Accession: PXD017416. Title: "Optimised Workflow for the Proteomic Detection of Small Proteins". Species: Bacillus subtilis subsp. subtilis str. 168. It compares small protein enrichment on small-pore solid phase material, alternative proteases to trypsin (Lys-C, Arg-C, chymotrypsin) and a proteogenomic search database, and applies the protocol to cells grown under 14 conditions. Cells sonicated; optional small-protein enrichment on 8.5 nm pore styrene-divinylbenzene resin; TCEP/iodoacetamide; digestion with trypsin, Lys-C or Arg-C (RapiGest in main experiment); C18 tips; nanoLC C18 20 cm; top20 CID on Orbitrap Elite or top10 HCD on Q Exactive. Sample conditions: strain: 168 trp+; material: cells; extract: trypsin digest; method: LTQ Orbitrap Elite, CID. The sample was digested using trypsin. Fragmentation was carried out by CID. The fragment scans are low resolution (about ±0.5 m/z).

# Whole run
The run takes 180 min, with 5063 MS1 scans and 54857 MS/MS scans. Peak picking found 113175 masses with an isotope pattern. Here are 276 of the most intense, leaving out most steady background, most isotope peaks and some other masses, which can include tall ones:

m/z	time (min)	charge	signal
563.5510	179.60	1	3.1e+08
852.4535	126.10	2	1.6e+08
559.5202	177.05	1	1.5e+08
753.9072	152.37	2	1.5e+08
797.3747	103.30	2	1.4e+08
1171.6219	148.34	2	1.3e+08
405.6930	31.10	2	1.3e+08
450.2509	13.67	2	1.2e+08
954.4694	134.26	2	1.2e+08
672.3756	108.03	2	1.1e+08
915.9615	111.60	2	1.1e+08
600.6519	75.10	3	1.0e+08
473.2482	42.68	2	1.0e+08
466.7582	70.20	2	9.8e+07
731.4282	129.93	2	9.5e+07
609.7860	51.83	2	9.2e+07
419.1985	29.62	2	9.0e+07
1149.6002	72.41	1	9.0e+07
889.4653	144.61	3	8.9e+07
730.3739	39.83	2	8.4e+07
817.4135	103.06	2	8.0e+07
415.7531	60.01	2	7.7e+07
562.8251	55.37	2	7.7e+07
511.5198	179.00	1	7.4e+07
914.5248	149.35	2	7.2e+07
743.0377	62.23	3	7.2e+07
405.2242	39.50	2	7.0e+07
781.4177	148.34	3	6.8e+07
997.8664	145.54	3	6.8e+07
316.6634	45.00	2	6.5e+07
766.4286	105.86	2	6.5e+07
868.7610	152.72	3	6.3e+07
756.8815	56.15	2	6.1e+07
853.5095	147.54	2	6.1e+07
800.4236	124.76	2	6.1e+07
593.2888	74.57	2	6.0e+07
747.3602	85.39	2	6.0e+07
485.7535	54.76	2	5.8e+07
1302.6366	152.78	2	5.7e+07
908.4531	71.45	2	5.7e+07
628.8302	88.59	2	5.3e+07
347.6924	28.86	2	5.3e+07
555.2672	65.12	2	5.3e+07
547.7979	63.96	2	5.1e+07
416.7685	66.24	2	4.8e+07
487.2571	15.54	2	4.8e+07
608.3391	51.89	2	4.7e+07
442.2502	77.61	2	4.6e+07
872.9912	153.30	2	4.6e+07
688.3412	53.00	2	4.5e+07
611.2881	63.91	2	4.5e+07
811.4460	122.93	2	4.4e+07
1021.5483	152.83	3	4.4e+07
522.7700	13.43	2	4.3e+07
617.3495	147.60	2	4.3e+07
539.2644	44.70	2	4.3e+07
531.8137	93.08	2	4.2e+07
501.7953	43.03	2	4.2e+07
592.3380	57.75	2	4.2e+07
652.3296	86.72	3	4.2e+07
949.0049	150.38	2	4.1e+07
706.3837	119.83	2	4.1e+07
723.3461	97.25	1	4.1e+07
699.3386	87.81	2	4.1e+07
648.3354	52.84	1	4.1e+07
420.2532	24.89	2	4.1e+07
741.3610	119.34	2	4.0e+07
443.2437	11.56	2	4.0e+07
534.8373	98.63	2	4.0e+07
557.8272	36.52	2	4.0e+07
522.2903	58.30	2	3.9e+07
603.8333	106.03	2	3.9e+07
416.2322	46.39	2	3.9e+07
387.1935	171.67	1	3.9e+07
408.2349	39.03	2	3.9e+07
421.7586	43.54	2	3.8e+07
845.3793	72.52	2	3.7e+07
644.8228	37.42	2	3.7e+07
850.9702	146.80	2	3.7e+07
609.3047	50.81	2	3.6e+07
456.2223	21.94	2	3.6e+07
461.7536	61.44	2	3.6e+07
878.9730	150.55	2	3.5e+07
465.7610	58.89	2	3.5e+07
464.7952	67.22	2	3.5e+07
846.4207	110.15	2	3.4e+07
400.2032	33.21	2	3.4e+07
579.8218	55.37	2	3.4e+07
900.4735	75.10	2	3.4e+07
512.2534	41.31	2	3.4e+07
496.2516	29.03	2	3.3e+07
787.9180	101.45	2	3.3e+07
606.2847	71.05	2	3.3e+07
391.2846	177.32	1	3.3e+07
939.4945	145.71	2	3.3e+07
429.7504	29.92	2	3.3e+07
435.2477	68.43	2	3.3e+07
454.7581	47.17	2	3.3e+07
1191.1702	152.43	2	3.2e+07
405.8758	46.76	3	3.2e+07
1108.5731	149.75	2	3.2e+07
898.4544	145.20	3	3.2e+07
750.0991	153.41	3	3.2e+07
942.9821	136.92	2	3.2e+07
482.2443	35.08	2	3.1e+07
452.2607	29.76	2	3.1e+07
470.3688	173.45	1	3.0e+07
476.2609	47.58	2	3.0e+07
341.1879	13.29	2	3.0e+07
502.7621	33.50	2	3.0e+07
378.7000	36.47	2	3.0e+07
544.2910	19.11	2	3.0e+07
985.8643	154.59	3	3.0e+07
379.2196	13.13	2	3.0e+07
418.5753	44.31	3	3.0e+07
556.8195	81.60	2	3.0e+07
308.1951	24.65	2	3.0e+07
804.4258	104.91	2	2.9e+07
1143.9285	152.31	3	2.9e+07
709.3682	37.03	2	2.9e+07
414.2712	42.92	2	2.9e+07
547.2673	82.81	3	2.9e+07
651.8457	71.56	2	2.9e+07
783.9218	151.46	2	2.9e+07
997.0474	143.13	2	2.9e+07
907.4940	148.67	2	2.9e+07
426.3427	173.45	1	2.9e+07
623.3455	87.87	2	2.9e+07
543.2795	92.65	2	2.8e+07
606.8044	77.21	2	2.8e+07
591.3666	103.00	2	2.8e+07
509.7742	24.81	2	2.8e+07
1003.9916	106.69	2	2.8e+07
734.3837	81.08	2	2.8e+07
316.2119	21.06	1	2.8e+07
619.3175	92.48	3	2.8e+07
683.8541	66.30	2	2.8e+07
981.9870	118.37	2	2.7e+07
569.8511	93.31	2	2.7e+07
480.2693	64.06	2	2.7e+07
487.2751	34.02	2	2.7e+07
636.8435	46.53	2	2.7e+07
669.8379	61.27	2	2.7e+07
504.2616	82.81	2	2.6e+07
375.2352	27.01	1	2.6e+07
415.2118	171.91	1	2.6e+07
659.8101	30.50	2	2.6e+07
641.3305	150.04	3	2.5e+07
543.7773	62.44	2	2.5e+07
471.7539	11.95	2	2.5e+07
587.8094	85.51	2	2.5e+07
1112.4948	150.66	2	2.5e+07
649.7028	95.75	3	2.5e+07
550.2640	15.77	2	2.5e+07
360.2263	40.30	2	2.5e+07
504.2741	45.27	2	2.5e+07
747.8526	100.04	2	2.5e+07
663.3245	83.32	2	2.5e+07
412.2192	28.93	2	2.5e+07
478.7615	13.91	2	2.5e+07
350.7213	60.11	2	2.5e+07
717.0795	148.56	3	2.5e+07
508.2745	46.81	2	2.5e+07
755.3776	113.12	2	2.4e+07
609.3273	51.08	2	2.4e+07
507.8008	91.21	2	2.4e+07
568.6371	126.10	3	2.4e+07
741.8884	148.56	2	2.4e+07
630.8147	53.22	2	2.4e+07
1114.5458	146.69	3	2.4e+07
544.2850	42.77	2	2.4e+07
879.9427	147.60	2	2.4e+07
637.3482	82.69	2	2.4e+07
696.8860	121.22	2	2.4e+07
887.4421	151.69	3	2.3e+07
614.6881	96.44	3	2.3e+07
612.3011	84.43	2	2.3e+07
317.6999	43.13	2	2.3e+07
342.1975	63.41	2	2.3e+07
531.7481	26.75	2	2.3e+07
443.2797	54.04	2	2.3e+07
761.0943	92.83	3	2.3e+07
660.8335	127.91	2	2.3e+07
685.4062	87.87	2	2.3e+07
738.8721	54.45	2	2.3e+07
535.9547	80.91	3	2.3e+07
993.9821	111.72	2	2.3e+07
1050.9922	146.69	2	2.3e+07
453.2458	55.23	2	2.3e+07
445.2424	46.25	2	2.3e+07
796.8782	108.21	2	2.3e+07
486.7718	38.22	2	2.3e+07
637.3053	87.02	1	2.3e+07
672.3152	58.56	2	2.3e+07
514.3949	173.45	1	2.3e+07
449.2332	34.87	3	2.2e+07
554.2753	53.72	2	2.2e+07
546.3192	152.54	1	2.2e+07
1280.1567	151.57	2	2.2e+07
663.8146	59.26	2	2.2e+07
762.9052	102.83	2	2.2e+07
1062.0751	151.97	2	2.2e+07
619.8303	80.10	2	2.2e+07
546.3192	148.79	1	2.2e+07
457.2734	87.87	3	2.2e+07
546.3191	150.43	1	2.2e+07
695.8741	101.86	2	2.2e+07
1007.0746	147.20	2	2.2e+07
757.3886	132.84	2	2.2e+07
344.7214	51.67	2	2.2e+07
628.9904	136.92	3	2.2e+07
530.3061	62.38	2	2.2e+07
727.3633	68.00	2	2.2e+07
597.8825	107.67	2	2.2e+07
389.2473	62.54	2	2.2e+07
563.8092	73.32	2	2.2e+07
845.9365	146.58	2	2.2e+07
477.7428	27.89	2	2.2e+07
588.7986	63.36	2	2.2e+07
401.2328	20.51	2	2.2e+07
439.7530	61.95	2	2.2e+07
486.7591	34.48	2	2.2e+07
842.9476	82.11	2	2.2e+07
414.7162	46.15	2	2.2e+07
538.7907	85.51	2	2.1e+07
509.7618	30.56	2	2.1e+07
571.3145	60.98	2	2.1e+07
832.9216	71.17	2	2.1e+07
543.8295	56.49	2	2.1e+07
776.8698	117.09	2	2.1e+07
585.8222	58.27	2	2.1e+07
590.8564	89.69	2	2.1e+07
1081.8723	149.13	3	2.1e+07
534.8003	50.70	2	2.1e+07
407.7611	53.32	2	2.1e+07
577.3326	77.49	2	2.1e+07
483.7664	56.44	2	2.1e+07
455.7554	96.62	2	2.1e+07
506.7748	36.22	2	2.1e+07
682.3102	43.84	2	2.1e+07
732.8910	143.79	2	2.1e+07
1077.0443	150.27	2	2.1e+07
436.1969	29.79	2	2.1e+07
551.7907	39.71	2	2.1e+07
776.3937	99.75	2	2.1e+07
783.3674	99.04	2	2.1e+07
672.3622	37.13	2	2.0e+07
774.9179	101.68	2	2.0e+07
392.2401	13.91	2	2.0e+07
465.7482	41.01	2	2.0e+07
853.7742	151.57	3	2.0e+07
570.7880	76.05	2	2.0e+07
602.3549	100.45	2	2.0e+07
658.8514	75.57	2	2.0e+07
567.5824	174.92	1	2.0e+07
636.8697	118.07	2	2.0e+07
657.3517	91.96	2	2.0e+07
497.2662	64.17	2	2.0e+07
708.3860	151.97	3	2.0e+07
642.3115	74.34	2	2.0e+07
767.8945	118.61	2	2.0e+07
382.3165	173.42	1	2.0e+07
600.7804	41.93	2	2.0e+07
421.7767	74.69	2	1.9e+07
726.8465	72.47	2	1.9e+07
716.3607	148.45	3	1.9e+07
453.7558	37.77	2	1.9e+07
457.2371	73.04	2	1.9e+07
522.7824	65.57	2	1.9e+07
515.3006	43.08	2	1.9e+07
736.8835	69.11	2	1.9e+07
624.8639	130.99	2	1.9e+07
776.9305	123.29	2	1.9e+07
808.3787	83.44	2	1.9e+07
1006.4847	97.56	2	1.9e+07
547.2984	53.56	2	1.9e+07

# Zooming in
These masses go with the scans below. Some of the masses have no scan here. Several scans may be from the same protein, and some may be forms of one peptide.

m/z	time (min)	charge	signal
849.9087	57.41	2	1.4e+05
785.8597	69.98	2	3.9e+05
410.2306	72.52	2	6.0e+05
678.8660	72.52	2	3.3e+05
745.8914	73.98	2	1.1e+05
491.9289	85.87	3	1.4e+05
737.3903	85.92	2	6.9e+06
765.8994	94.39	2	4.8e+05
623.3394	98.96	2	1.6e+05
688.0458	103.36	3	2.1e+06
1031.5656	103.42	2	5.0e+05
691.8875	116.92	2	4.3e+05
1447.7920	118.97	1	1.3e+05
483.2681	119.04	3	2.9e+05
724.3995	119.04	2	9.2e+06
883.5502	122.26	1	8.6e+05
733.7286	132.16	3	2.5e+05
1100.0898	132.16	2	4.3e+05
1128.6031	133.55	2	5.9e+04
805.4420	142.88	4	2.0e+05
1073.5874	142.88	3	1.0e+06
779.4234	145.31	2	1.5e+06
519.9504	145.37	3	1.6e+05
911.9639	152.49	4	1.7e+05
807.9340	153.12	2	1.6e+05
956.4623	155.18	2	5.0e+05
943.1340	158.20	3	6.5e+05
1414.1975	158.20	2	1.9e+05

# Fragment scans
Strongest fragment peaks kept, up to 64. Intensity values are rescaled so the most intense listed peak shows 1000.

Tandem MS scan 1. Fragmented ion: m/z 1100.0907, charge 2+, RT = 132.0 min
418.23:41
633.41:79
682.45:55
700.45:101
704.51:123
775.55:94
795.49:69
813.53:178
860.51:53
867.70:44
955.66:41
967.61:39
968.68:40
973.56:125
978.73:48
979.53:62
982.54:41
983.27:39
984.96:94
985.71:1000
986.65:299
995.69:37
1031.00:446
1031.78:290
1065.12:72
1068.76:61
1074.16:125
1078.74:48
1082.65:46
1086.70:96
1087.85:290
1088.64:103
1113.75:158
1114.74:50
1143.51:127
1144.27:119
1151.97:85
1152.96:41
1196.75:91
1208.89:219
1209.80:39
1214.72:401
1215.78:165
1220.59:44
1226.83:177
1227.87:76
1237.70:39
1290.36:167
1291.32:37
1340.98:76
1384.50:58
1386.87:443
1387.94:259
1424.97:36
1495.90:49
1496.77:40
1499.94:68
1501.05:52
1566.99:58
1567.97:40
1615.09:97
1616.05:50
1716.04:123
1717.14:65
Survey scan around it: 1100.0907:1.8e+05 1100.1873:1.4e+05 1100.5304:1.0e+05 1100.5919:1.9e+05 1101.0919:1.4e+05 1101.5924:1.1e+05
Peptide matches:
#1 AGIEITDIC(cam)LQPLAAGSAALSK (prob. 0.99)
Source protein: Cell division protein FtsA (ftsA, P28264)
Peaks accounted for: y4 (418.23); y7 (633.41); b7-H2O (682.45); b7 (700.45); y8 (704.51); y9 (775.55); b8-H2O (795.49); b8 (813.53); b9-H2O (955.66); y11-H2O (967.61); y11-NH3 (968.68); b9 (973.56); y19++ (979.53); y11 (985.71); y11 13C (986.65); b10-H2O (1068.76); b10 (1086.70); y12 (1113.75); y12 13C (1114.74); b11-H2O (1196.75); y13-H2O (1208.89); b11 (1214.72); b11 13C (1215.78); y13 (1226.83); y13 13C (1227.87); y14 (1386.87); y14 13C (1387.94); b13 (1424.97); b14 (1495.90); b14 13C (1496.77); y15 (1499.94); y15 13C (1501.05); b15 (1566.99); b15 13C (1567.97); y16 (1615.09); y16 13C (1616.05); y17 (1716.04); y17 13C (1717.14)

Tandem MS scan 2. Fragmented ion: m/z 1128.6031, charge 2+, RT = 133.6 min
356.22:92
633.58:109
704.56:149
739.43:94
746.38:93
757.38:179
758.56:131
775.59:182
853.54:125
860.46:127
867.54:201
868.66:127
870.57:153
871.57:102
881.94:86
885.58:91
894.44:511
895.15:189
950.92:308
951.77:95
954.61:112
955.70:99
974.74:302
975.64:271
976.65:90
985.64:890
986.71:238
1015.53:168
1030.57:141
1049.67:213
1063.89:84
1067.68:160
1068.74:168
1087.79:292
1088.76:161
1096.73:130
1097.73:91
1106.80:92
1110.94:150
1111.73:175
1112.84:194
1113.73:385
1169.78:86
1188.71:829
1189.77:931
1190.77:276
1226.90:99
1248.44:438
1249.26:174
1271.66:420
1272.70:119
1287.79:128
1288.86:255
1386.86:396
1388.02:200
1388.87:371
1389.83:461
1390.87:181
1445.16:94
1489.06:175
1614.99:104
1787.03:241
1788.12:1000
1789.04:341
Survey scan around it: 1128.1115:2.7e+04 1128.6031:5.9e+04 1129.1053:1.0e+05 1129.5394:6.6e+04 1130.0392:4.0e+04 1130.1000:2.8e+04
Peptide matches:
#1 (cam)-AGIEITDIC(cam)LQPLAAGSAALSK (prob. 0.30)
#2 anything else (prob. 0.70)
Source protein: Cell division protein FtsA (ftsA, P28264), if the peptide is right
Peaks accounted for: y7 (633.58); y8 (704.56); b7-H2O (739.43); b7 (757.38); y9 (775.59); b8 (870.57); b8 13C (871.57); y11 (985.64); y11 13C (986.71); b9 (1030.57); y12-NH3 (1096.73); y12-NH3 13C (1097.73); y12 (1113.73); y13 (1226.90); b11 (1271.66); b11 13C (1272.70); y14 (1386.86); y14 13C (1388.02); y16 (1614.99)

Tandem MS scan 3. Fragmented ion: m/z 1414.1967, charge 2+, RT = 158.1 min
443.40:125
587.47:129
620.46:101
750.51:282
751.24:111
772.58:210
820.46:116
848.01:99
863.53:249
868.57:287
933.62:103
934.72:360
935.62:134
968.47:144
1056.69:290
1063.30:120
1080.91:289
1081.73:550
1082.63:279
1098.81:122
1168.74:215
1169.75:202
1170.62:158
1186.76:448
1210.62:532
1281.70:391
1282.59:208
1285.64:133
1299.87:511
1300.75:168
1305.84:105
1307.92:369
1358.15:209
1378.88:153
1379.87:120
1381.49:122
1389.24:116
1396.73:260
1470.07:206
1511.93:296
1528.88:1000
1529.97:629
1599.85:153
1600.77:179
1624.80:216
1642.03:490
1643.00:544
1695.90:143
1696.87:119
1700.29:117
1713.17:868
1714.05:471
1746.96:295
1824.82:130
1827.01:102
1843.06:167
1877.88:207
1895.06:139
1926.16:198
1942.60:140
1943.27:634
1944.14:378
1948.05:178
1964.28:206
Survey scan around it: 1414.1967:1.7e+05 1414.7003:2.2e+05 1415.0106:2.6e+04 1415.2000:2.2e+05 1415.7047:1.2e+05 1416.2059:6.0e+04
Peptide matches:
#1 NVLGDC(cam)LLTEALNGFEFALYDIDPK (prob. 0.99)
Source protein: Alpha-galactosidase (melA, O34645)
Peaks accounted for: y5 (587.47); y6 (750.51); b7 (772.58); y7 (863.53); b8-NH3 (868.57); y8 (934.72); y8 13C (935.62); y9 (1081.73); y9 13C (1082.63); b10-NH3 (1098.81); b11-H2O (1168.74); b11 (1186.76); y10 (1210.62); b12 (1299.87); b12 13C (1300.75); y23++ (1307.92); y13-NH3 (1511.93); y13 (1528.88); y13 13C (1529.97); y14 (1642.03); y14 13C (1643.00); y15-NH3 (1695.90); y15-NH3 13C (1696.87); y15 (1713.17); y15 13C (1714.05); b16 (1746.96); y17-NH3 (1926.16); y17 (1943.27); y17 13C (1944.14); b18-NH3 (1948.05)

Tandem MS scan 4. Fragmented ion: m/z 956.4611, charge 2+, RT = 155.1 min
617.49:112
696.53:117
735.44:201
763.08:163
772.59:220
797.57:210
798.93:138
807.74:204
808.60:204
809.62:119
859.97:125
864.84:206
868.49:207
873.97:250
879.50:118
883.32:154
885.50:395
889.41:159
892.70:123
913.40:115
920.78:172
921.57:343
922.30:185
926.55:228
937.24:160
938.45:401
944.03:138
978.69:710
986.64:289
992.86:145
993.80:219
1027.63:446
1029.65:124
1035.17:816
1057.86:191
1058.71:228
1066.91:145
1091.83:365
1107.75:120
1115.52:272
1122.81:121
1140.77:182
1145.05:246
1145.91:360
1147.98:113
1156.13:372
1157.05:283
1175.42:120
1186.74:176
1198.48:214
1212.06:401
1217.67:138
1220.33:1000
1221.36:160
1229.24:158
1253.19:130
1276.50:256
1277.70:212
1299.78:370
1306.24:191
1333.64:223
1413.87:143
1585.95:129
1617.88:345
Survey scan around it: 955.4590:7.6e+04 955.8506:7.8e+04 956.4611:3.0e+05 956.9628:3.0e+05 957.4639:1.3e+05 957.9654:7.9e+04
Compared with scan 3, this peptide measures about 915.47 Da lighter. Shared peaks include scan 3's b7, b11 and b12. Shifted by that mass: scan 3's y15 to 797.57 (y7 here), y17 to 1027.63 (y9 here).
Peptide matches:
#1 NVLGDC(cam)LLTEALNGFEF (prob. 0.99)
Source protein: Alpha-galactosidase (melA, O34645)
Peaks accounted for: b7 (772.59); y7 (797.57); b8-NH3 (868.49); b8 (885.50); y8 (926.55); b9 (986.64); y9 (1027.63); b10 (1115.52); y10 (1140.77); b11 (1186.74); b12 (1299.78); y12 or b13 (1413.87); y14 (1585.95); b15 (1617.88)

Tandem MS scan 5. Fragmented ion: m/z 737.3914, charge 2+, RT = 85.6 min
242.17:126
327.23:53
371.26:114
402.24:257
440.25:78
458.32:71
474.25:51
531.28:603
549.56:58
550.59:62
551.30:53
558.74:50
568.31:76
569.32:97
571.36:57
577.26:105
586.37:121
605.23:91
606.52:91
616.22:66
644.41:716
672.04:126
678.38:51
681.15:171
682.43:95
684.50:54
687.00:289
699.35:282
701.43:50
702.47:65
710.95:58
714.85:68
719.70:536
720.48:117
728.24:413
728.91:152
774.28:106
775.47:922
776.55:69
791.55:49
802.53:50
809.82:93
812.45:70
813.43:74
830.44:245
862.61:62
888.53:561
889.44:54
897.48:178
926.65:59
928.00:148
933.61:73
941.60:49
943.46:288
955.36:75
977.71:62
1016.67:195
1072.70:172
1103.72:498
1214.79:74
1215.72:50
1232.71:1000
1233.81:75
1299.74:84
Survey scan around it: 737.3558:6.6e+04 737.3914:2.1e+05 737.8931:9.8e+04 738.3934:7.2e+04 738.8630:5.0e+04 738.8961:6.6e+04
Peptide matches:
#1 LQESQLMLENLR (prob. 0.99)
Source protein: Alpha-galactosidase (melA, O34645)
Peaks accounted for: b2 (242.17); b3 (371.26); y3 (402.24); b4-H2O (440.25); b4 (458.32); y4 (531.28); b5-H2O (568.31); b5-NH3 (569.32); b5 (586.37); y5 (644.41); y11-H2O++ (672.04); y11++ (681.15); b6-NH3 (682.43); b6 (699.35); precursor-H2O++ (728.24); y6 (775.47); y6 13C (776.55); a7 (802.53); b7-H2O (812.45); b7-NH3 (813.43); b7 (830.44); y7 (888.53); y7 13C (889.44); b8 (943.46); y8 (1016.67); b9 (1072.70); y9 (1103.72); y10-H2O (1214.79); y10 (1232.71); y10 13C (1233.81); b11 (1299.74)

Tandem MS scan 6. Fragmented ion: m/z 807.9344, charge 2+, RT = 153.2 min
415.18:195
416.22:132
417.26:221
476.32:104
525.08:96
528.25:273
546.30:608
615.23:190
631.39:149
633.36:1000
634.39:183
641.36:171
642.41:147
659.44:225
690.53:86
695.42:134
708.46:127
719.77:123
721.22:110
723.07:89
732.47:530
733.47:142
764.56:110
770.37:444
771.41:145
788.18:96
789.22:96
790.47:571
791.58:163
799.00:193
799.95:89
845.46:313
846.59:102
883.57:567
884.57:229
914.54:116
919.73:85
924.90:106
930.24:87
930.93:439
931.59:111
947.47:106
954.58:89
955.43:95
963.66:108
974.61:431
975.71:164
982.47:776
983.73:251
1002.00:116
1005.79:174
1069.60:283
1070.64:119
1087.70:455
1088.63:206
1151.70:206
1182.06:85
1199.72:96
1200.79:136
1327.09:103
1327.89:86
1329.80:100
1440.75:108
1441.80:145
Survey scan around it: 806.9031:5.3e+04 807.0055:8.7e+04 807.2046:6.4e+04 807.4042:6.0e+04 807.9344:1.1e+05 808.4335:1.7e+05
Peptide matches:
#1 (cam)-VEEILEIVSEELR (prob. 0.75)
#2 anything else (prob. 0.25)
Source protein: Cell division protein FtsA (ftsA, P28264), if the peptide is right
Peaks accounted for: b3 (415.18); y3 (417.26); b4 (528.25); y4 (546.30); y5 (633.36); y5 13C (634.39); b5 (641.36); y6 (732.47); y6 13C (733.47); b6 (770.37); b6 13C (771.41); precursor-H2O++ (799.00); y7 (845.46); y7 13C (846.59); b7 (883.57); b7 13C (884.57); a8 (954.58); y8 (974.61); y8 13C (975.71); b8 (982.47); b9 (1069.60); b9 13C (1070.64); y9 (1087.70); y9 13C (1088.63); y10 (1200.79); y11 (1329.80); b12 (1440.75); y12-NH3 (1441.80)

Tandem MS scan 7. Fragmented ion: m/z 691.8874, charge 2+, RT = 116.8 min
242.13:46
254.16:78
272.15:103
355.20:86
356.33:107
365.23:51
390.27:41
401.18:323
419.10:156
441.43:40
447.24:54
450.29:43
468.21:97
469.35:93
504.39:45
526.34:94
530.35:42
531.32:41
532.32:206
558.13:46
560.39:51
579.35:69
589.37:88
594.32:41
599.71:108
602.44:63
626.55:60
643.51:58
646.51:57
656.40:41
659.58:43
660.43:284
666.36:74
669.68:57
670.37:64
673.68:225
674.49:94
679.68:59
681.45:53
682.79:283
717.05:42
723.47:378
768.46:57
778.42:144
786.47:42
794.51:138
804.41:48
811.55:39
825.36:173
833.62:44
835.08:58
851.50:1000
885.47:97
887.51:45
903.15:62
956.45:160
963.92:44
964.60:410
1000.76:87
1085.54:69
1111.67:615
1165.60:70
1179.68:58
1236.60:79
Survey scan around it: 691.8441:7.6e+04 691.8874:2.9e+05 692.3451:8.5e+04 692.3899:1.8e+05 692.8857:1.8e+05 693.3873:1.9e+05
Peptide matches:
#1 (cam)-ITFIGAGSTIFAK (prob. 0.65)
#2 anything else (prob. 0.35)
Source protein: Alpha-galactosidase (melA, O34645), if the peptide is right
Peaks accounted for: b2-H2O (254.16); b2 (272.15); y3 (365.23); b3-H2O (401.18); b3 (419.10); a4 (504.39); b4 (532.32); y5 (579.35); b5 (589.37); b6 (660.43); y6 (666.36); precursor-H2O++ (682.79); y7 (723.47); b8-H2O (786.47); y8 (794.51); b8 (804.41); y9 (851.50); b9-H2O (887.51); y10 (964.60); y11 (1111.67); b11 (1165.60); b12 (1236.60)

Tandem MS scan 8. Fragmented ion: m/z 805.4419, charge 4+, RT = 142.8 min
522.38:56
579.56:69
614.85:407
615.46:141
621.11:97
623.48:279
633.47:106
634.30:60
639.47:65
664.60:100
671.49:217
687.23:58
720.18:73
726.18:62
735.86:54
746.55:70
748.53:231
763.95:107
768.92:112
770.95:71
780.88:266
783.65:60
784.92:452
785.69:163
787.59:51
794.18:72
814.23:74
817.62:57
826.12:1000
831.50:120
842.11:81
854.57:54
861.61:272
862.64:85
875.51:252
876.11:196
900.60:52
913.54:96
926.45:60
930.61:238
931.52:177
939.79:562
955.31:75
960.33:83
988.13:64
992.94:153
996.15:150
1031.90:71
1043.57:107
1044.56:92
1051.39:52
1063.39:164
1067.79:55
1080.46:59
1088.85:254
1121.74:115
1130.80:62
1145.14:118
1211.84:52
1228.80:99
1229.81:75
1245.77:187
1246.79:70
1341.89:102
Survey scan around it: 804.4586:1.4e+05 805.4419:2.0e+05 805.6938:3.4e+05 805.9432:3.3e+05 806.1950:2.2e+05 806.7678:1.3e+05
Peptide matches:
#1 LALQNAGYVINAIQVGGYKPSTVIDFEIPK (prob. 0.99)
Source protein: Alpha-galactosidase (melA, O34645)
Peaks accounted for: b12++ (614.85); y5-H2O (615.46); y11++ (623.48); y5 (633.47); y18+++ (664.60); b13++ (671.49); y6 (748.53); y21+++ (763.95); b15++ (784.92); y15++ (826.12); b8 (831.50); b17++ (842.11); y7 (861.61); y7 13C (862.64); y16++ (875.51); b9-NH3 (913.54); b9 (930.61); b9 13C (931.52); y17++ (939.79); y18++ (996.15); y19++ (1031.90); y20++ (1088.85); y21++ (1145.14); b12 (1228.80); b12 13C (1229.81); y11 (1245.77); y11 13C (1246.79); b13 (1341.89)

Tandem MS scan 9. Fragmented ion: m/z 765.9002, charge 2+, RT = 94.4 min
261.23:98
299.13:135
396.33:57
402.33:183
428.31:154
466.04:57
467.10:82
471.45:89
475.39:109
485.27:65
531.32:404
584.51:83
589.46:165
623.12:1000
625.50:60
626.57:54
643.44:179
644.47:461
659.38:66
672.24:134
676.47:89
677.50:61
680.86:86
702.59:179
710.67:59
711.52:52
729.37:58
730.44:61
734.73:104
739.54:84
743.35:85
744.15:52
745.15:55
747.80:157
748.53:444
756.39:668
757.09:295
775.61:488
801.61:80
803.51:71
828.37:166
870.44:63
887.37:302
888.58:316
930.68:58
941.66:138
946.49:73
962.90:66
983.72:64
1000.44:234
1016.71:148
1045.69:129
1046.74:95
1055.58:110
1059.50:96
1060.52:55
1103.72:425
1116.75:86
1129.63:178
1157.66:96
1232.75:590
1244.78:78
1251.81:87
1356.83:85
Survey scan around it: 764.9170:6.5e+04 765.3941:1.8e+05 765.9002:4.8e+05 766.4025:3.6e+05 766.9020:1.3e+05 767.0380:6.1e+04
Compared with scan 5, this peptide measures about 57.02 Da heavier. Shared peaks include that scan's y4, y5, y6, y7, y8, y9, y10 and y11++. Shifted by that mass: scan 5's b2 to 299.13, b3 to 428.31, b5 to 643.44, b6 to 756.39, b7 to 887.37.
Peptide matches:
#1 (cam)-LQESQLMLENLR (prob. 0.85)
#2 anything else (prob. 0.15)
Source protein: Alpha-galactosidase (melA, O34645)
Peaks accounted for: b2 (299.13); y3 (402.33); b3 (428.31); y4 (531.32); b5-H2O (625.50); b5 (643.44); y5 (644.47); y11++ (680.86); b6-NH3 (739.54); b6 (756.39); precursor-H2O++ (757.09); y6 (775.61); b7 (887.37); y7 (888.58); b8-NH3 (983.72); b8 (1000.44); y8 (1016.71); y9 (1103.72); b9 (1129.63); y10 (1232.75); b11 (1356.83)

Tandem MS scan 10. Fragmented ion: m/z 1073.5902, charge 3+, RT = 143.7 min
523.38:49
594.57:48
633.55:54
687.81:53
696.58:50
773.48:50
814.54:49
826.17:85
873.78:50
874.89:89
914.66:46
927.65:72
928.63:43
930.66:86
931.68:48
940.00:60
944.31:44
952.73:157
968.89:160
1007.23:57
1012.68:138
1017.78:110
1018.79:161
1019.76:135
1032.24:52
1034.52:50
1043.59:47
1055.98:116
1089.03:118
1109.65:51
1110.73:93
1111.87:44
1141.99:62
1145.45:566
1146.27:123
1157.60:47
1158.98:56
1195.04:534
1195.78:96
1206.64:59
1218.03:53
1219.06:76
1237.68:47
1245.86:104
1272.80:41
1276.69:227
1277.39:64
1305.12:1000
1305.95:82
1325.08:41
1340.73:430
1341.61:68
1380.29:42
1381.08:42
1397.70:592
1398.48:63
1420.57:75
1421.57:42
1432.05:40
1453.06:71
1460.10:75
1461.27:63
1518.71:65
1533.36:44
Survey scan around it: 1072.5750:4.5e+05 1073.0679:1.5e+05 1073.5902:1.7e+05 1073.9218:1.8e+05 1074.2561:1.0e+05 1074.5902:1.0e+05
Same neutral mass as scan 8, in a different charge state. The peaks in common include that scan's y5, y11, y15++, y20++ and y21++.
Peptide matches:
#1 LALQNAGYVINAIQVGGYKPSTVIDFEIPK (prob. 0.90)
Source protein: Alpha-galactosidase (melA, O34645)
Peaks accounted for: b5-NH3 (523.38); y5 (633.55); y15++ (826.17); b9 or y17-H2O++ (930.66); y20++ (1089.03); y21++ (1145.45); b11 (1157.60); y22++ (1195.04); y11 (1245.86); y23++ (1276.69); y24++ (1305.12); y26++ (1397.70); b27++ (1432.05)

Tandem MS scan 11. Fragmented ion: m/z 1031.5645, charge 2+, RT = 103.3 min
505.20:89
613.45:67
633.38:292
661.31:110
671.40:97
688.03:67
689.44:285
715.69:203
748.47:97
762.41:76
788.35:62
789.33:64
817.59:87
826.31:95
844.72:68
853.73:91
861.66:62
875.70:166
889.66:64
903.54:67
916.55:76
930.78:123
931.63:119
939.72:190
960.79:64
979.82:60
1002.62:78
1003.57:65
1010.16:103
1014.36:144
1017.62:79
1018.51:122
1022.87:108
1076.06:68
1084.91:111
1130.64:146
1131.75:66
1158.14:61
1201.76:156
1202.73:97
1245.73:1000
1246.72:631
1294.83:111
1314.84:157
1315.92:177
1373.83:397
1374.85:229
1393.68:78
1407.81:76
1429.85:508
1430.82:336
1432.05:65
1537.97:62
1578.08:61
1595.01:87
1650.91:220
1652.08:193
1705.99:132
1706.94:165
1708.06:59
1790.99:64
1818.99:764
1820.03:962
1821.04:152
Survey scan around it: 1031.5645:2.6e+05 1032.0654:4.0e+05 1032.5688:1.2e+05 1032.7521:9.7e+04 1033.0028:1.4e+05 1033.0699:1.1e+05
Compared with scan 8, the neutral mass is about 1156.62 Da lighter. The peaks in common include that scan's y5, y6, y7, y11, y15++, y16++ and y17++.
Peptide matches:
#1 AIQVGGYKPSTVIDFEIPK (prob. 0.99)
Source protein: Alpha-galactosidase (melA, O34645)
Peaks accounted for: y5 (633.38); b7-H2O (671.40); b7 (689.44); b14++ (715.69); y6 (748.47); b8 (817.59); y15++ (826.31); b16++ (853.73); y7 (861.66); y16++ (875.70); y17-H2O++ (930.78); y17++ (939.72); y8 (960.79); precursor-H2O++ (1022.87); y10-H2O (1130.64); b12 (1201.76); b12 13C (1202.73); y11 (1245.73); y11 13C (1246.72); b13 (1314.84); y12 (1373.83); y12 13C (1374.85); b14 (1429.85); b14 13C (1430.82); y15 (1650.91); y15 13C (1652.08); b16 (1705.99); b16 13C (1706.94); a17 (1790.99); b17 (1818.99); b17 13C (1820.03)

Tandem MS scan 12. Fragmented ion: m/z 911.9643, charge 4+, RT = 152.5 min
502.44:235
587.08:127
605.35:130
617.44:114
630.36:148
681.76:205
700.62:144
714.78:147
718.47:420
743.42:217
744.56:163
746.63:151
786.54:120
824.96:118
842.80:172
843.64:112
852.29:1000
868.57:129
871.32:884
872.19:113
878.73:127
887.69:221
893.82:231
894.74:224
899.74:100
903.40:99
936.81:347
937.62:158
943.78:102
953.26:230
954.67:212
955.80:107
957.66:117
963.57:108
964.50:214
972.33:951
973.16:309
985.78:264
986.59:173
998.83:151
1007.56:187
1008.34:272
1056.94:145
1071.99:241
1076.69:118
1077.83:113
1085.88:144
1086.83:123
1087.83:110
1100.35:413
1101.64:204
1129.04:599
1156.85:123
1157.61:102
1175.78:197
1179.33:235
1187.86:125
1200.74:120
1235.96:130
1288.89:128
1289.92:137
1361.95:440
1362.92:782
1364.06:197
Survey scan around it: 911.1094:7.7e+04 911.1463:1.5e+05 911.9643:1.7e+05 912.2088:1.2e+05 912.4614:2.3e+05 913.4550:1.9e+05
Peptide matches:
#1 SMGITDLPGGFVLTGGQAAMPGVMSLAQDVLQNNVR (prob. 0.99)
Source protein: Cell division protein FtsA (ftsA, P28264)
Peaks accounted for: y4 (502.44); b6 (605.35); y5 (630.36); b7 (718.47); y6 (743.42); b18++ (852.29); y16++ (871.32); b19-H2O++ (878.73); b19++ (887.69); y17++ (936.81); b20++ (953.26); y8 (957.66); y18++ (972.33); y19++ (1007.56); y20++ (1071.99); b11 (1076.69); y21++ (1100.35); y22++ (1129.04); y10 (1156.85); b12 (1175.78); y23++ (1179.33); y24++ (1235.96); b13 (1288.89)

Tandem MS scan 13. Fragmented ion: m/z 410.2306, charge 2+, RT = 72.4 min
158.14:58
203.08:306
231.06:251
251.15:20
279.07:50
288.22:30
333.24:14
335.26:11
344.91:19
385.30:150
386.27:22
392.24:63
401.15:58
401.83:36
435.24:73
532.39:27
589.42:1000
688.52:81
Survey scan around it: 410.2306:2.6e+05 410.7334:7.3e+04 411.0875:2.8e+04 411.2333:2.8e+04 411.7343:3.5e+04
Peptide matches:
#1 MVGFPLR (prob. 0.99)
Source protein: Cell division protein FtsA (ftsA, P28264)
Peaks accounted for: y1-NH3 (158.14); a2 (203.08); b2 (231.06); y3 (385.30); y3 13C (386.27); precursor-H2O++ (401.15); b4 (435.24); y5 (589.42); y6 (688.52)

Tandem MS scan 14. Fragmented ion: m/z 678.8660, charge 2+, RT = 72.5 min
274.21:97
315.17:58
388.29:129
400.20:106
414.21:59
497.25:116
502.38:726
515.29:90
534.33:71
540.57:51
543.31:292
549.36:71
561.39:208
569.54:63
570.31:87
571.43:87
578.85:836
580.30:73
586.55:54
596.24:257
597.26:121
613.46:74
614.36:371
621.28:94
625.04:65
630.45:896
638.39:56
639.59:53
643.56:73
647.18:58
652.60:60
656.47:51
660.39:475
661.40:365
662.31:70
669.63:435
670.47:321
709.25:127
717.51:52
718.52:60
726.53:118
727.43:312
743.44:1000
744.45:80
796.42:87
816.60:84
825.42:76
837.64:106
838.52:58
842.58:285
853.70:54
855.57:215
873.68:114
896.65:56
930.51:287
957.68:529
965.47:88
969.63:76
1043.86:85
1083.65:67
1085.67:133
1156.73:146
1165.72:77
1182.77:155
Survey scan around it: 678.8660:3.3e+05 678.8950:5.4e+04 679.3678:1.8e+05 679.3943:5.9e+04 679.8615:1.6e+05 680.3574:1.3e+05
Relative to scan 12, this peptide measures about 2288.11 Da lighter. Shared peaks include scan 12's y4, y5, y6, y8 and y10.
Peptide matches:
#1 SLAQDVLQNNVR (prob. 0.99)
Source protein: Cell division protein FtsA (ftsA, P28264)
Peaks accounted for: y2 (274.21); y3 (388.29); b4 (400.20); b5-H2O (497.25); y4 (502.38); b5 (515.29); y9-H2O++ (534.33); y9++ (543.31); y10++ (578.85); y5-NH3 (613.46); b6 (614.36); y5 (630.45); precursor-H2O++ (669.63); y6-NH3 (726.53); b7 (727.43); y6 (743.44); y6 13C (744.45); b8-H2O (837.64); y7 (842.58); b8 (855.57); y8 (957.68); b9 (969.63); b10 (1083.65); y9 (1085.67); y10 (1156.73); b11-NH3 (1165.72); b11 (1182.77)

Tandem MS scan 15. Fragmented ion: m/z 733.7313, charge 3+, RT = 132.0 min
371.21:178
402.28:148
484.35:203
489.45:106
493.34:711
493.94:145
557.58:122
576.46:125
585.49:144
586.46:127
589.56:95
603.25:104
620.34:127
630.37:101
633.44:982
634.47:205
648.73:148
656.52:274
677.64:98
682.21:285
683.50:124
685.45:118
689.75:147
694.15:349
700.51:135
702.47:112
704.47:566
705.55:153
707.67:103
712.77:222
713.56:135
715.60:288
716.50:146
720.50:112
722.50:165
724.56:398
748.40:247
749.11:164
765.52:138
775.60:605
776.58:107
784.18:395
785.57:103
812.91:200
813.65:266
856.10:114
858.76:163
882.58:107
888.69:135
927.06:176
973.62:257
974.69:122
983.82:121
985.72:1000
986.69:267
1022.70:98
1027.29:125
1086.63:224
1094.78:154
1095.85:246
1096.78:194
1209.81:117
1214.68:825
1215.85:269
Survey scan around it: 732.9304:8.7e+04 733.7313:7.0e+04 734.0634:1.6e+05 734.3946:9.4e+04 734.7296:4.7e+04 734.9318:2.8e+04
The same neutral mass as scan 1, in a different charge state and at about the same time. The peaks in common include that scan's b7, b9, b10, b11, y7, y8, y9 and y11.
Peptide matches:
#1 AGIEITDIC(cam)LQPLAAGSAALSK (prob. 0.99)
Source protein: Cell division protein FtsA (ftsA, P28264)
Peaks accounted for: b4 (371.21); b5 (484.35); y5 (489.45); y11++ (493.34); y12++ (557.58); y6 (576.46); b6 (585.49); y7 (633.44); y7 13C (634.47); b12++ (656.52); y14++ (694.15); b7 (700.51); y8 (704.47); y8 13C (705.55); b14++ (748.40); y9 (775.60); y9 13C (776.58); b15++ (784.18); b17++ (856.10); y17++ (858.76); y10 (888.69); b19++ (927.06); b9 (973.62); b9 13C (974.69); b20++ (983.82); y11 (985.72); y11 13C (986.69); b21++ or y20-H2O++ (1027.29); b10 (1086.63); y13-NH3 (1209.81); b11 (1214.68); b11 13C (1215.85)

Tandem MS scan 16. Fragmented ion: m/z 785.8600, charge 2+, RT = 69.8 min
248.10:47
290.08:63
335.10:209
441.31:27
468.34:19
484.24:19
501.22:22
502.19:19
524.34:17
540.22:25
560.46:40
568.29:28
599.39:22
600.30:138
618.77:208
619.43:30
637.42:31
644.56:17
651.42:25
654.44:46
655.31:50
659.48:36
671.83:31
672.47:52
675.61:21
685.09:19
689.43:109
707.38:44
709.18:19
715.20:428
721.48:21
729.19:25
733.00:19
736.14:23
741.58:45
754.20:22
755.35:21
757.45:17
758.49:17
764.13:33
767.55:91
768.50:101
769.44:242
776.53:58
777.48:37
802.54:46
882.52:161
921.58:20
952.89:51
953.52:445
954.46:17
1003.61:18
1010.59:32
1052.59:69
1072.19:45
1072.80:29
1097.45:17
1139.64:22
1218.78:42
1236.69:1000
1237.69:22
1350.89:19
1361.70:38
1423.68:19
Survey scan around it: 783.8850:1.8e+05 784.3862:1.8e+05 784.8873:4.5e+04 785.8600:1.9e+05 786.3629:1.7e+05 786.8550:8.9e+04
Peptide matches:
#1 (cam)-YNPSVAINSYDDR (prob. 0.90)
Source protein: Alpha-galactosidase (melA, O34645)
Peaks accounted for: b2 (335.10); b4-H2O (501.22); y4 (568.29); b5-H2O (600.30); y11++ (618.77); y5-H2O (637.42); y5 (655.31); b6-NH3 (672.47); b6 (689.43); y6 (769.44); b7 (802.54); y7 (882.52); y8 (953.52); y8 13C (954.46); b9 (1003.61); y9 (1052.59); y10 (1139.64); y11-H2O (1218.78); y11 (1236.69); y11 13C (1237.69)

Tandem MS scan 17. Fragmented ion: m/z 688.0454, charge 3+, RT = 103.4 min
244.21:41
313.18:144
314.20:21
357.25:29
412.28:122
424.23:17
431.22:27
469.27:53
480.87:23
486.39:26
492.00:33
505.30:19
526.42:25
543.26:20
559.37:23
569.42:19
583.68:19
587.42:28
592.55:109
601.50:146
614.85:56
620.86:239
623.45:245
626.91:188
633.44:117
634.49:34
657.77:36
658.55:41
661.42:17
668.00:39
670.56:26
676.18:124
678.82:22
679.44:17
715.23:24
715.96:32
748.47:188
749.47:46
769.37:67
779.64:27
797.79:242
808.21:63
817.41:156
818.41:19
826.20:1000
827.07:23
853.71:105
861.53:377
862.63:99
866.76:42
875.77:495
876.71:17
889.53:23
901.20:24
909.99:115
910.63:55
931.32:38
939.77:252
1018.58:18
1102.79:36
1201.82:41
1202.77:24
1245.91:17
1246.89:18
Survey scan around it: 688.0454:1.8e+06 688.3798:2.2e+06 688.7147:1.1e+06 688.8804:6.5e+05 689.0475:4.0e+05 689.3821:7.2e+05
Same neutral mass as scan 11, in a different charge state and at about the same time. Recurring here: scan 11's b12, b16++, y5, y6, y7, y15++, y16++ and y17++.
Peptide matches:
#1 AIQVGGYKPSTVIDFEIPK (prob. 0.99)
Source protein: Alpha-galactosidase (melA, O34645)
Peaks accounted for: y2 (244.21); b3 (313.18); y3 (357.25); b4 (412.28); y7++ (431.22); y8++ (480.87); y4 (486.39); b12-H2O++ (592.55); b12++ (601.50); y17-H2O+++ (620.86); y11++ (623.45); y17+++ (626.91); y5 (633.44); y5 13C (634.49); y6 (748.47); y6 13C (749.47); y14++ (797.79); b8 (817.41); b8 13C (818.41); y15++ (826.20); b16++ (853.71); y7 (861.53); y7 13C (862.63); y16++ (875.77); b17++ (909.99); y17++ (939.77); b12 (1201.82); b12 13C (1202.77)

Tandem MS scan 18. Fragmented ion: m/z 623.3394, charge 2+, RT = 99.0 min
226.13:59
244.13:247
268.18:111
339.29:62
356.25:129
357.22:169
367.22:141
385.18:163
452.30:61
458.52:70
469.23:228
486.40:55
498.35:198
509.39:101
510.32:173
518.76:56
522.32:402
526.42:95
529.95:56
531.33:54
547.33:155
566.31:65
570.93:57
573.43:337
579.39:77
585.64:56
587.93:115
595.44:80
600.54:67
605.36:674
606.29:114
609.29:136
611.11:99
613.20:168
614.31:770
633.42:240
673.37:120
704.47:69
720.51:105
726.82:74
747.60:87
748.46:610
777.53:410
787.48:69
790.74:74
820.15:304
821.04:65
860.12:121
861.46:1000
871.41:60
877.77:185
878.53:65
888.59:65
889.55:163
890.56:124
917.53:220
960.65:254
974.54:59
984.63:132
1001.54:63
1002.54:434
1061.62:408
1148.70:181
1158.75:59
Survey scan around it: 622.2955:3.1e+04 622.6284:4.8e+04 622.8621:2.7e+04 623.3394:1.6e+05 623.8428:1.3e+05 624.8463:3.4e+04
Compared with scan 17, this peptide measures about 816.45 Da lighter. The peaks in common include that scan's y2, y4, y5, y6 and y7. Moved by the same mass, divided by the ion's charge: scan 17's b12 to 385.18 (b4 here), y17++ to 531.33 (y9++ here).
Peptide matches:
#1 PSTVIDFEIPK (prob. 0.99)
Source protein: Alpha-galactosidase (melA, O34645)
Peaks accounted for: y2-H2O (226.13); y2 (244.13); b3-H2O (268.18); y3-H2O (339.29); y3 or a4 (357.22); b4-H2O (367.22); b4 (385.18); y4-NH3 (469.23); y4 (486.40); b5 (498.35); y9++ (531.33); b6-H2O (595.44); b6 (613.20); precursor-H2O++ (614.31); y5 (633.42); y6 (748.46); y7 (861.46); b8-H2O (871.41); b8 (889.55); y8 (960.65); a9 (974.54); b9-H2O (984.63); b9 (1002.54); y9 (1061.62); y10 (1148.70)

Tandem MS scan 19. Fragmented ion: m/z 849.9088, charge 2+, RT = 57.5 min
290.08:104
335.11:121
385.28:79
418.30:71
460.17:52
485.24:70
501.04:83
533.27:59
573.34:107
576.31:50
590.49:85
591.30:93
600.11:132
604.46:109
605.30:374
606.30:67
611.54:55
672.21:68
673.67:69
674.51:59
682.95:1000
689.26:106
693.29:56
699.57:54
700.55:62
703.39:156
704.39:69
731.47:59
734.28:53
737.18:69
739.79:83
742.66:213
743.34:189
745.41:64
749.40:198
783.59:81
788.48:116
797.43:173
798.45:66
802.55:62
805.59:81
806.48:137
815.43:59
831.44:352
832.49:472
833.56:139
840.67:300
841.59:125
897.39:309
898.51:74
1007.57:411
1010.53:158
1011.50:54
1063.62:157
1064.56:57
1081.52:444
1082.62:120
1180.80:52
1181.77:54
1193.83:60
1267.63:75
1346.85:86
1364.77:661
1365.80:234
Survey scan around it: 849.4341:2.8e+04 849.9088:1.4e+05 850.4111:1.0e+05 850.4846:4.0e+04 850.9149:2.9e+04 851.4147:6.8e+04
Compared with scan 16, this peptide measures about 128.10 Da heavier. Recurring here: that scan's b2 and b6. Moved by the same mass: that scan's y6 to 897.39 (y7 here), y7 to 1010.53 (y8 here), y8 to 1081.52 (y9 here), y10 to 1267.63 (y11 here), y11 to 1364.77 (y12 here).
Peptide matches:
#1 (cam)-YNPSVAINSYDDRK (prob. 0.85)
#2 anything else (prob. 0.15)
Source protein: Alpha-galactosidase (melA, O34645)
Peaks accounted for: b2 (335.11); y3 (418.30); y4 (533.27); y10++ (591.30); b6-NH3 (672.21); y12++ (682.95); b6 (689.26); y13++ (739.79); y7 (897.39); y8 (1010.53); y8 13C (1011.50); y9 (1081.52); y9 13C (1082.62); y11 (1267.63); y12 (1364.77); y12 13C (1365.80)

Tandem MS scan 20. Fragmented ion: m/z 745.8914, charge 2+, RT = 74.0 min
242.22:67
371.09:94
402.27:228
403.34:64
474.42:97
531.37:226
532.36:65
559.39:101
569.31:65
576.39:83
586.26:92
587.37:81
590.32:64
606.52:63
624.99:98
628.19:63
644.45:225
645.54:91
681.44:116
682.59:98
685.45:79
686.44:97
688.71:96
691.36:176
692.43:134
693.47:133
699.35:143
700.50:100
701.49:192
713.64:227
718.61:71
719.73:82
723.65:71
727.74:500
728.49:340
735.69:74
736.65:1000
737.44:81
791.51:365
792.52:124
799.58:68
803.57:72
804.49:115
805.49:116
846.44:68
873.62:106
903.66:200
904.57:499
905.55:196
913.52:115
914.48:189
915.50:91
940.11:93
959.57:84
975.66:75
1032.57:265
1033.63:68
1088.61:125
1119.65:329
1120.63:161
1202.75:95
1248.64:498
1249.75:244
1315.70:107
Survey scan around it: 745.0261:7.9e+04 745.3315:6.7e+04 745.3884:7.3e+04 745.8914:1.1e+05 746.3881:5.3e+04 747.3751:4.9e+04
Peptide matches:
#1 LQESQLM(ox)LENLR via the M+1 peak (prob. 0.99)
Source protein: Alpha-galactosidase (melA, O34645)
Peaks accounted for: b2 (242.22); y3 (402.27); y3 13C (403.34); y4 (531.37); y4 13C (532.36); b5-NH3 (569.31); b5 (586.26); y10++ (624.99); y5 (644.45); y5 13C (645.54); b6-H2O (681.44); b6 (699.35); precursor-H2O++ (736.65); y6 (791.51); y6 13C (792.52); b7 (846.44); y7 (904.57); y7 13C (905.55); b8 (959.57); y8 (1032.57); y8 13C (1033.63); b9 (1088.61); y9 (1119.65); y9 13C (1120.63); b10 (1202.75); y10 (1248.64); y10 13C (1249.75); b11 (1315.70)

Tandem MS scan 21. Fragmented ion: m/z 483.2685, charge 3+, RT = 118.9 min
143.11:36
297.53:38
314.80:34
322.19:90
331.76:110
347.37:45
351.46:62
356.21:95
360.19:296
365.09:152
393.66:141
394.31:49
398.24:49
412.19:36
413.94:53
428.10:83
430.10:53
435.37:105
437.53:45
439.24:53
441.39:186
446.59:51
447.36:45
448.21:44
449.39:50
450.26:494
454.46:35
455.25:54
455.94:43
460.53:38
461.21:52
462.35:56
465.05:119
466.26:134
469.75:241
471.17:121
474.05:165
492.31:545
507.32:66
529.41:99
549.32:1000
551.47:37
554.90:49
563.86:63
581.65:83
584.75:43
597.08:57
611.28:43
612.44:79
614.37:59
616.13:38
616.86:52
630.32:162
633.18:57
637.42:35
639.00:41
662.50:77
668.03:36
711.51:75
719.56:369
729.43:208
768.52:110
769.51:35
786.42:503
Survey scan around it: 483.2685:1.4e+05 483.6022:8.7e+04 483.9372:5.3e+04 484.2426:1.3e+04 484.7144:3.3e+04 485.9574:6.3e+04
Peptide matches:
#1 QTIADTVGIGGIFR (prob. 0.99)
Source protein: Alpha-galactosidase (melA, O34645)
Peaks accounted for: y2 (322.19); y6++ (331.76); b7-H2O++ (356.21); y7++ (360.19); b7++ (365.09); b8++ (393.66); y3 (435.37); b9-H2O++ (441.39); b9++ (450.26); b10-H2O++ (469.75); y4 (492.31); b11++ (507.32); b5 (529.41); y5 (549.32); b12++ (563.86); b6 (630.32); y6 (662.50); y7 (719.56); b7 (729.43); b8 (786.42)

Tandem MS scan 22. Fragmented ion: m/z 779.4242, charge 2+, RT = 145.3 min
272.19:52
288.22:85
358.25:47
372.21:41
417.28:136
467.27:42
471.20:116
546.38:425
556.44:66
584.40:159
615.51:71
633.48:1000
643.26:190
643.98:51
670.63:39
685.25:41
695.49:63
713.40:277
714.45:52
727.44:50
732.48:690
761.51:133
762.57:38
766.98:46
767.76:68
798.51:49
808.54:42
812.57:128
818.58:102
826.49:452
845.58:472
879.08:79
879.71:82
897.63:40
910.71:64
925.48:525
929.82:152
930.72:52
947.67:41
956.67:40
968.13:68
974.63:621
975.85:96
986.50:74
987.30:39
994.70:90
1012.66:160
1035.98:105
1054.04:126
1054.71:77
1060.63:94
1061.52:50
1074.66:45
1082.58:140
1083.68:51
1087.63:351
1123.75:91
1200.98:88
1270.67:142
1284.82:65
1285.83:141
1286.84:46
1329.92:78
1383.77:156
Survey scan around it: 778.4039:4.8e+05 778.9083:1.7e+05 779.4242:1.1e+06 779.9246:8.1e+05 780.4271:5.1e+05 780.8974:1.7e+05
Peptide matches:
#1 VEEILEIVSEELR (prob. 0.99)
Source protein: Cell division protein FtsA (ftsA, P28264)
Peaks accounted for: y2 (288.22); b3 (358.25); y3 (417.28); b4 (471.20); y4 (546.38); a5 (556.44); b5 (584.40); y5 (633.48); b6-H2O (695.49); b6 (713.40); y6 (732.48); a7 (798.51); b7-H2O (808.54); b7 (826.49); y7 (845.58); a8 (897.63); b8 (925.48); y8-H2O (956.67); y8 (974.63); b9-H2O (994.70); b9 (1012.66); y9 (1087.63); b10-H2O (1123.75); b11 (1270.67); b12 (1383.77)

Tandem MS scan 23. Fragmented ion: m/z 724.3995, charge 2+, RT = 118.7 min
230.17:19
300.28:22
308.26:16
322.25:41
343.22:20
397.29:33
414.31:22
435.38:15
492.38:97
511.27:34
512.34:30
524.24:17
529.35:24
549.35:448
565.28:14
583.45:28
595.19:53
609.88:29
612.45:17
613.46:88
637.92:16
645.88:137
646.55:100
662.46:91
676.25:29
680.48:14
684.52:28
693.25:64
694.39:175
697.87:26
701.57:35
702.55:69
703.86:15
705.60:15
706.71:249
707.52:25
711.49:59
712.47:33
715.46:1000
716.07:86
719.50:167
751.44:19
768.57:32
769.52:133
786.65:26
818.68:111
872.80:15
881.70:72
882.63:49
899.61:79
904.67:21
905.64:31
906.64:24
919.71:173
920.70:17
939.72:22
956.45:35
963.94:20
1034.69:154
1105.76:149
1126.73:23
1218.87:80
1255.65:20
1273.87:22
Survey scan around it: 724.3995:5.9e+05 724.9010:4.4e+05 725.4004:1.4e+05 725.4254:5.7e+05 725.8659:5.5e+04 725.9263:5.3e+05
The same neutral mass as scan 21, in a different charge state and at about the same time. Shared peaks include scan 21's b5, b8, y2, y3, y4, y5, y6 and y7.
Peptide matches:
#1 QTIADTVGIGGIFR (prob. 0.99)
Source protein: Alpha-galactosidase (melA, O34645)
Peaks accounted for: y2 (322.25); b4-NH3 (397.29); b4 (414.31); y3 (435.38); y4 (492.38); b5-H2O (511.27); b5 (529.35); y5 (549.35); y12++ (609.88); b6-H2O (612.45); b6-NH3 (613.46); y6 (662.46); y7-NH3 (702.55); b7-H2O (711.49); precursor-H2O++ (715.46); y7 (719.50); b8-H2O (768.57); b8-NH3 (769.52); b8 (786.65); y8 (818.68); b9-H2O (881.70); b9 (899.61); y9 (919.71); y9 13C (920.70); b10-NH3 (939.72); y10 (1034.69); y11 (1105.76); b12 (1126.73); y12 (1218.87); b13 (1273.87)

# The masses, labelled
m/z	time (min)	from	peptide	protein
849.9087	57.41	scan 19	(cam)-YNPSVAINSYDDRK	melA
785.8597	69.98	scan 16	(cam)-YNPSVAINSYDDR	melA
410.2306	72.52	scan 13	MVGFPLR	ftsA
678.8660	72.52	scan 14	SLAQDVLQNNVR	ftsA
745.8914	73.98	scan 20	LQESQLM(ox)LENLR via the M+1 peak	melA
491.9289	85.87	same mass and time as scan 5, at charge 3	LQESQLMLENLR	melA
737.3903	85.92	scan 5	LQESQLMLENLR	melA
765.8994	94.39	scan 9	(cam)-LQESQLMLENLR	melA
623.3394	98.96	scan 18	PSTVIDFEIPK	melA
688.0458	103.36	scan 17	AIQVGGYKPSTVIDFEIPK	melA
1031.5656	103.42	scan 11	AIQVGGYKPSTVIDFEIPK	melA
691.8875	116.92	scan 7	(cam)-ITFIGAGSTIFAK (uncertain)	melA, if the peptide is right
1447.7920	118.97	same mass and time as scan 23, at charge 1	QTIADTVGIGGIFR	melA
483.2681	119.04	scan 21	QTIADTVGIGGIFR	melA
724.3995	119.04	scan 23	QTIADTVGIGGIFR	melA
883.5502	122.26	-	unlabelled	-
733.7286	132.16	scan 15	AGIEITDIC(cam)LQPLAAGSAALSK	ftsA
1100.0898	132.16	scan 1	AGIEITDIC(cam)LQPLAAGSAALSK	ftsA
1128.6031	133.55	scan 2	(cam)-AGIEITDIC(cam)LQPLAAGSAALSK (only a guess)	ftsA, if the peptide is right
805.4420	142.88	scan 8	LALQNAGYVINAIQVGGYKPSTVIDFEIPK	melA
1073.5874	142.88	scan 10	LALQNAGYVINAIQVGGYKPSTVIDFEIPK	melA
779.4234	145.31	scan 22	VEEILEIVSEELR	ftsA
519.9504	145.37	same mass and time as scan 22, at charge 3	VEEILEIVSEELR	ftsA
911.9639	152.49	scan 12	SMGITDLPGGFVLTGGQAAMPGVMSLAQDVLQNNVR	ftsA
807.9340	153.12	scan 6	(cam)-VEEILEIVSEELR (uncertain)	ftsA, if the peptide is right
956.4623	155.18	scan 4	NVLGDC(cam)LLTEALNGFEF	melA
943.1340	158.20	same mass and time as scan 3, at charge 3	NVLGDC(cam)LLTEALNGFEFALYDIDPK	melA
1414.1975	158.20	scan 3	NVLGDC(cam)LLTEALNGFEFALYDIDPK	melA

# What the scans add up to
- Scans 1, 12, 13, 14, 15 and 22: 5 peptides of Cell division protein FtsA (ftsA, P28264). These scans cover residues 67-73, 176-197 and 299-347 of its 440 residues. Scans 2 and 6 may belong here too.
- Scans 3, 4, 5, 8, 9, 10, 11, 16, 17, 18, 19, 20, 21 and 23: 9 peptides of Alpha-galactosidase (melA, O34645). These scans cover residues 17-41, 43-54, 57-100 and 106-119 of its 432 residues. Scan 7 may belong here too.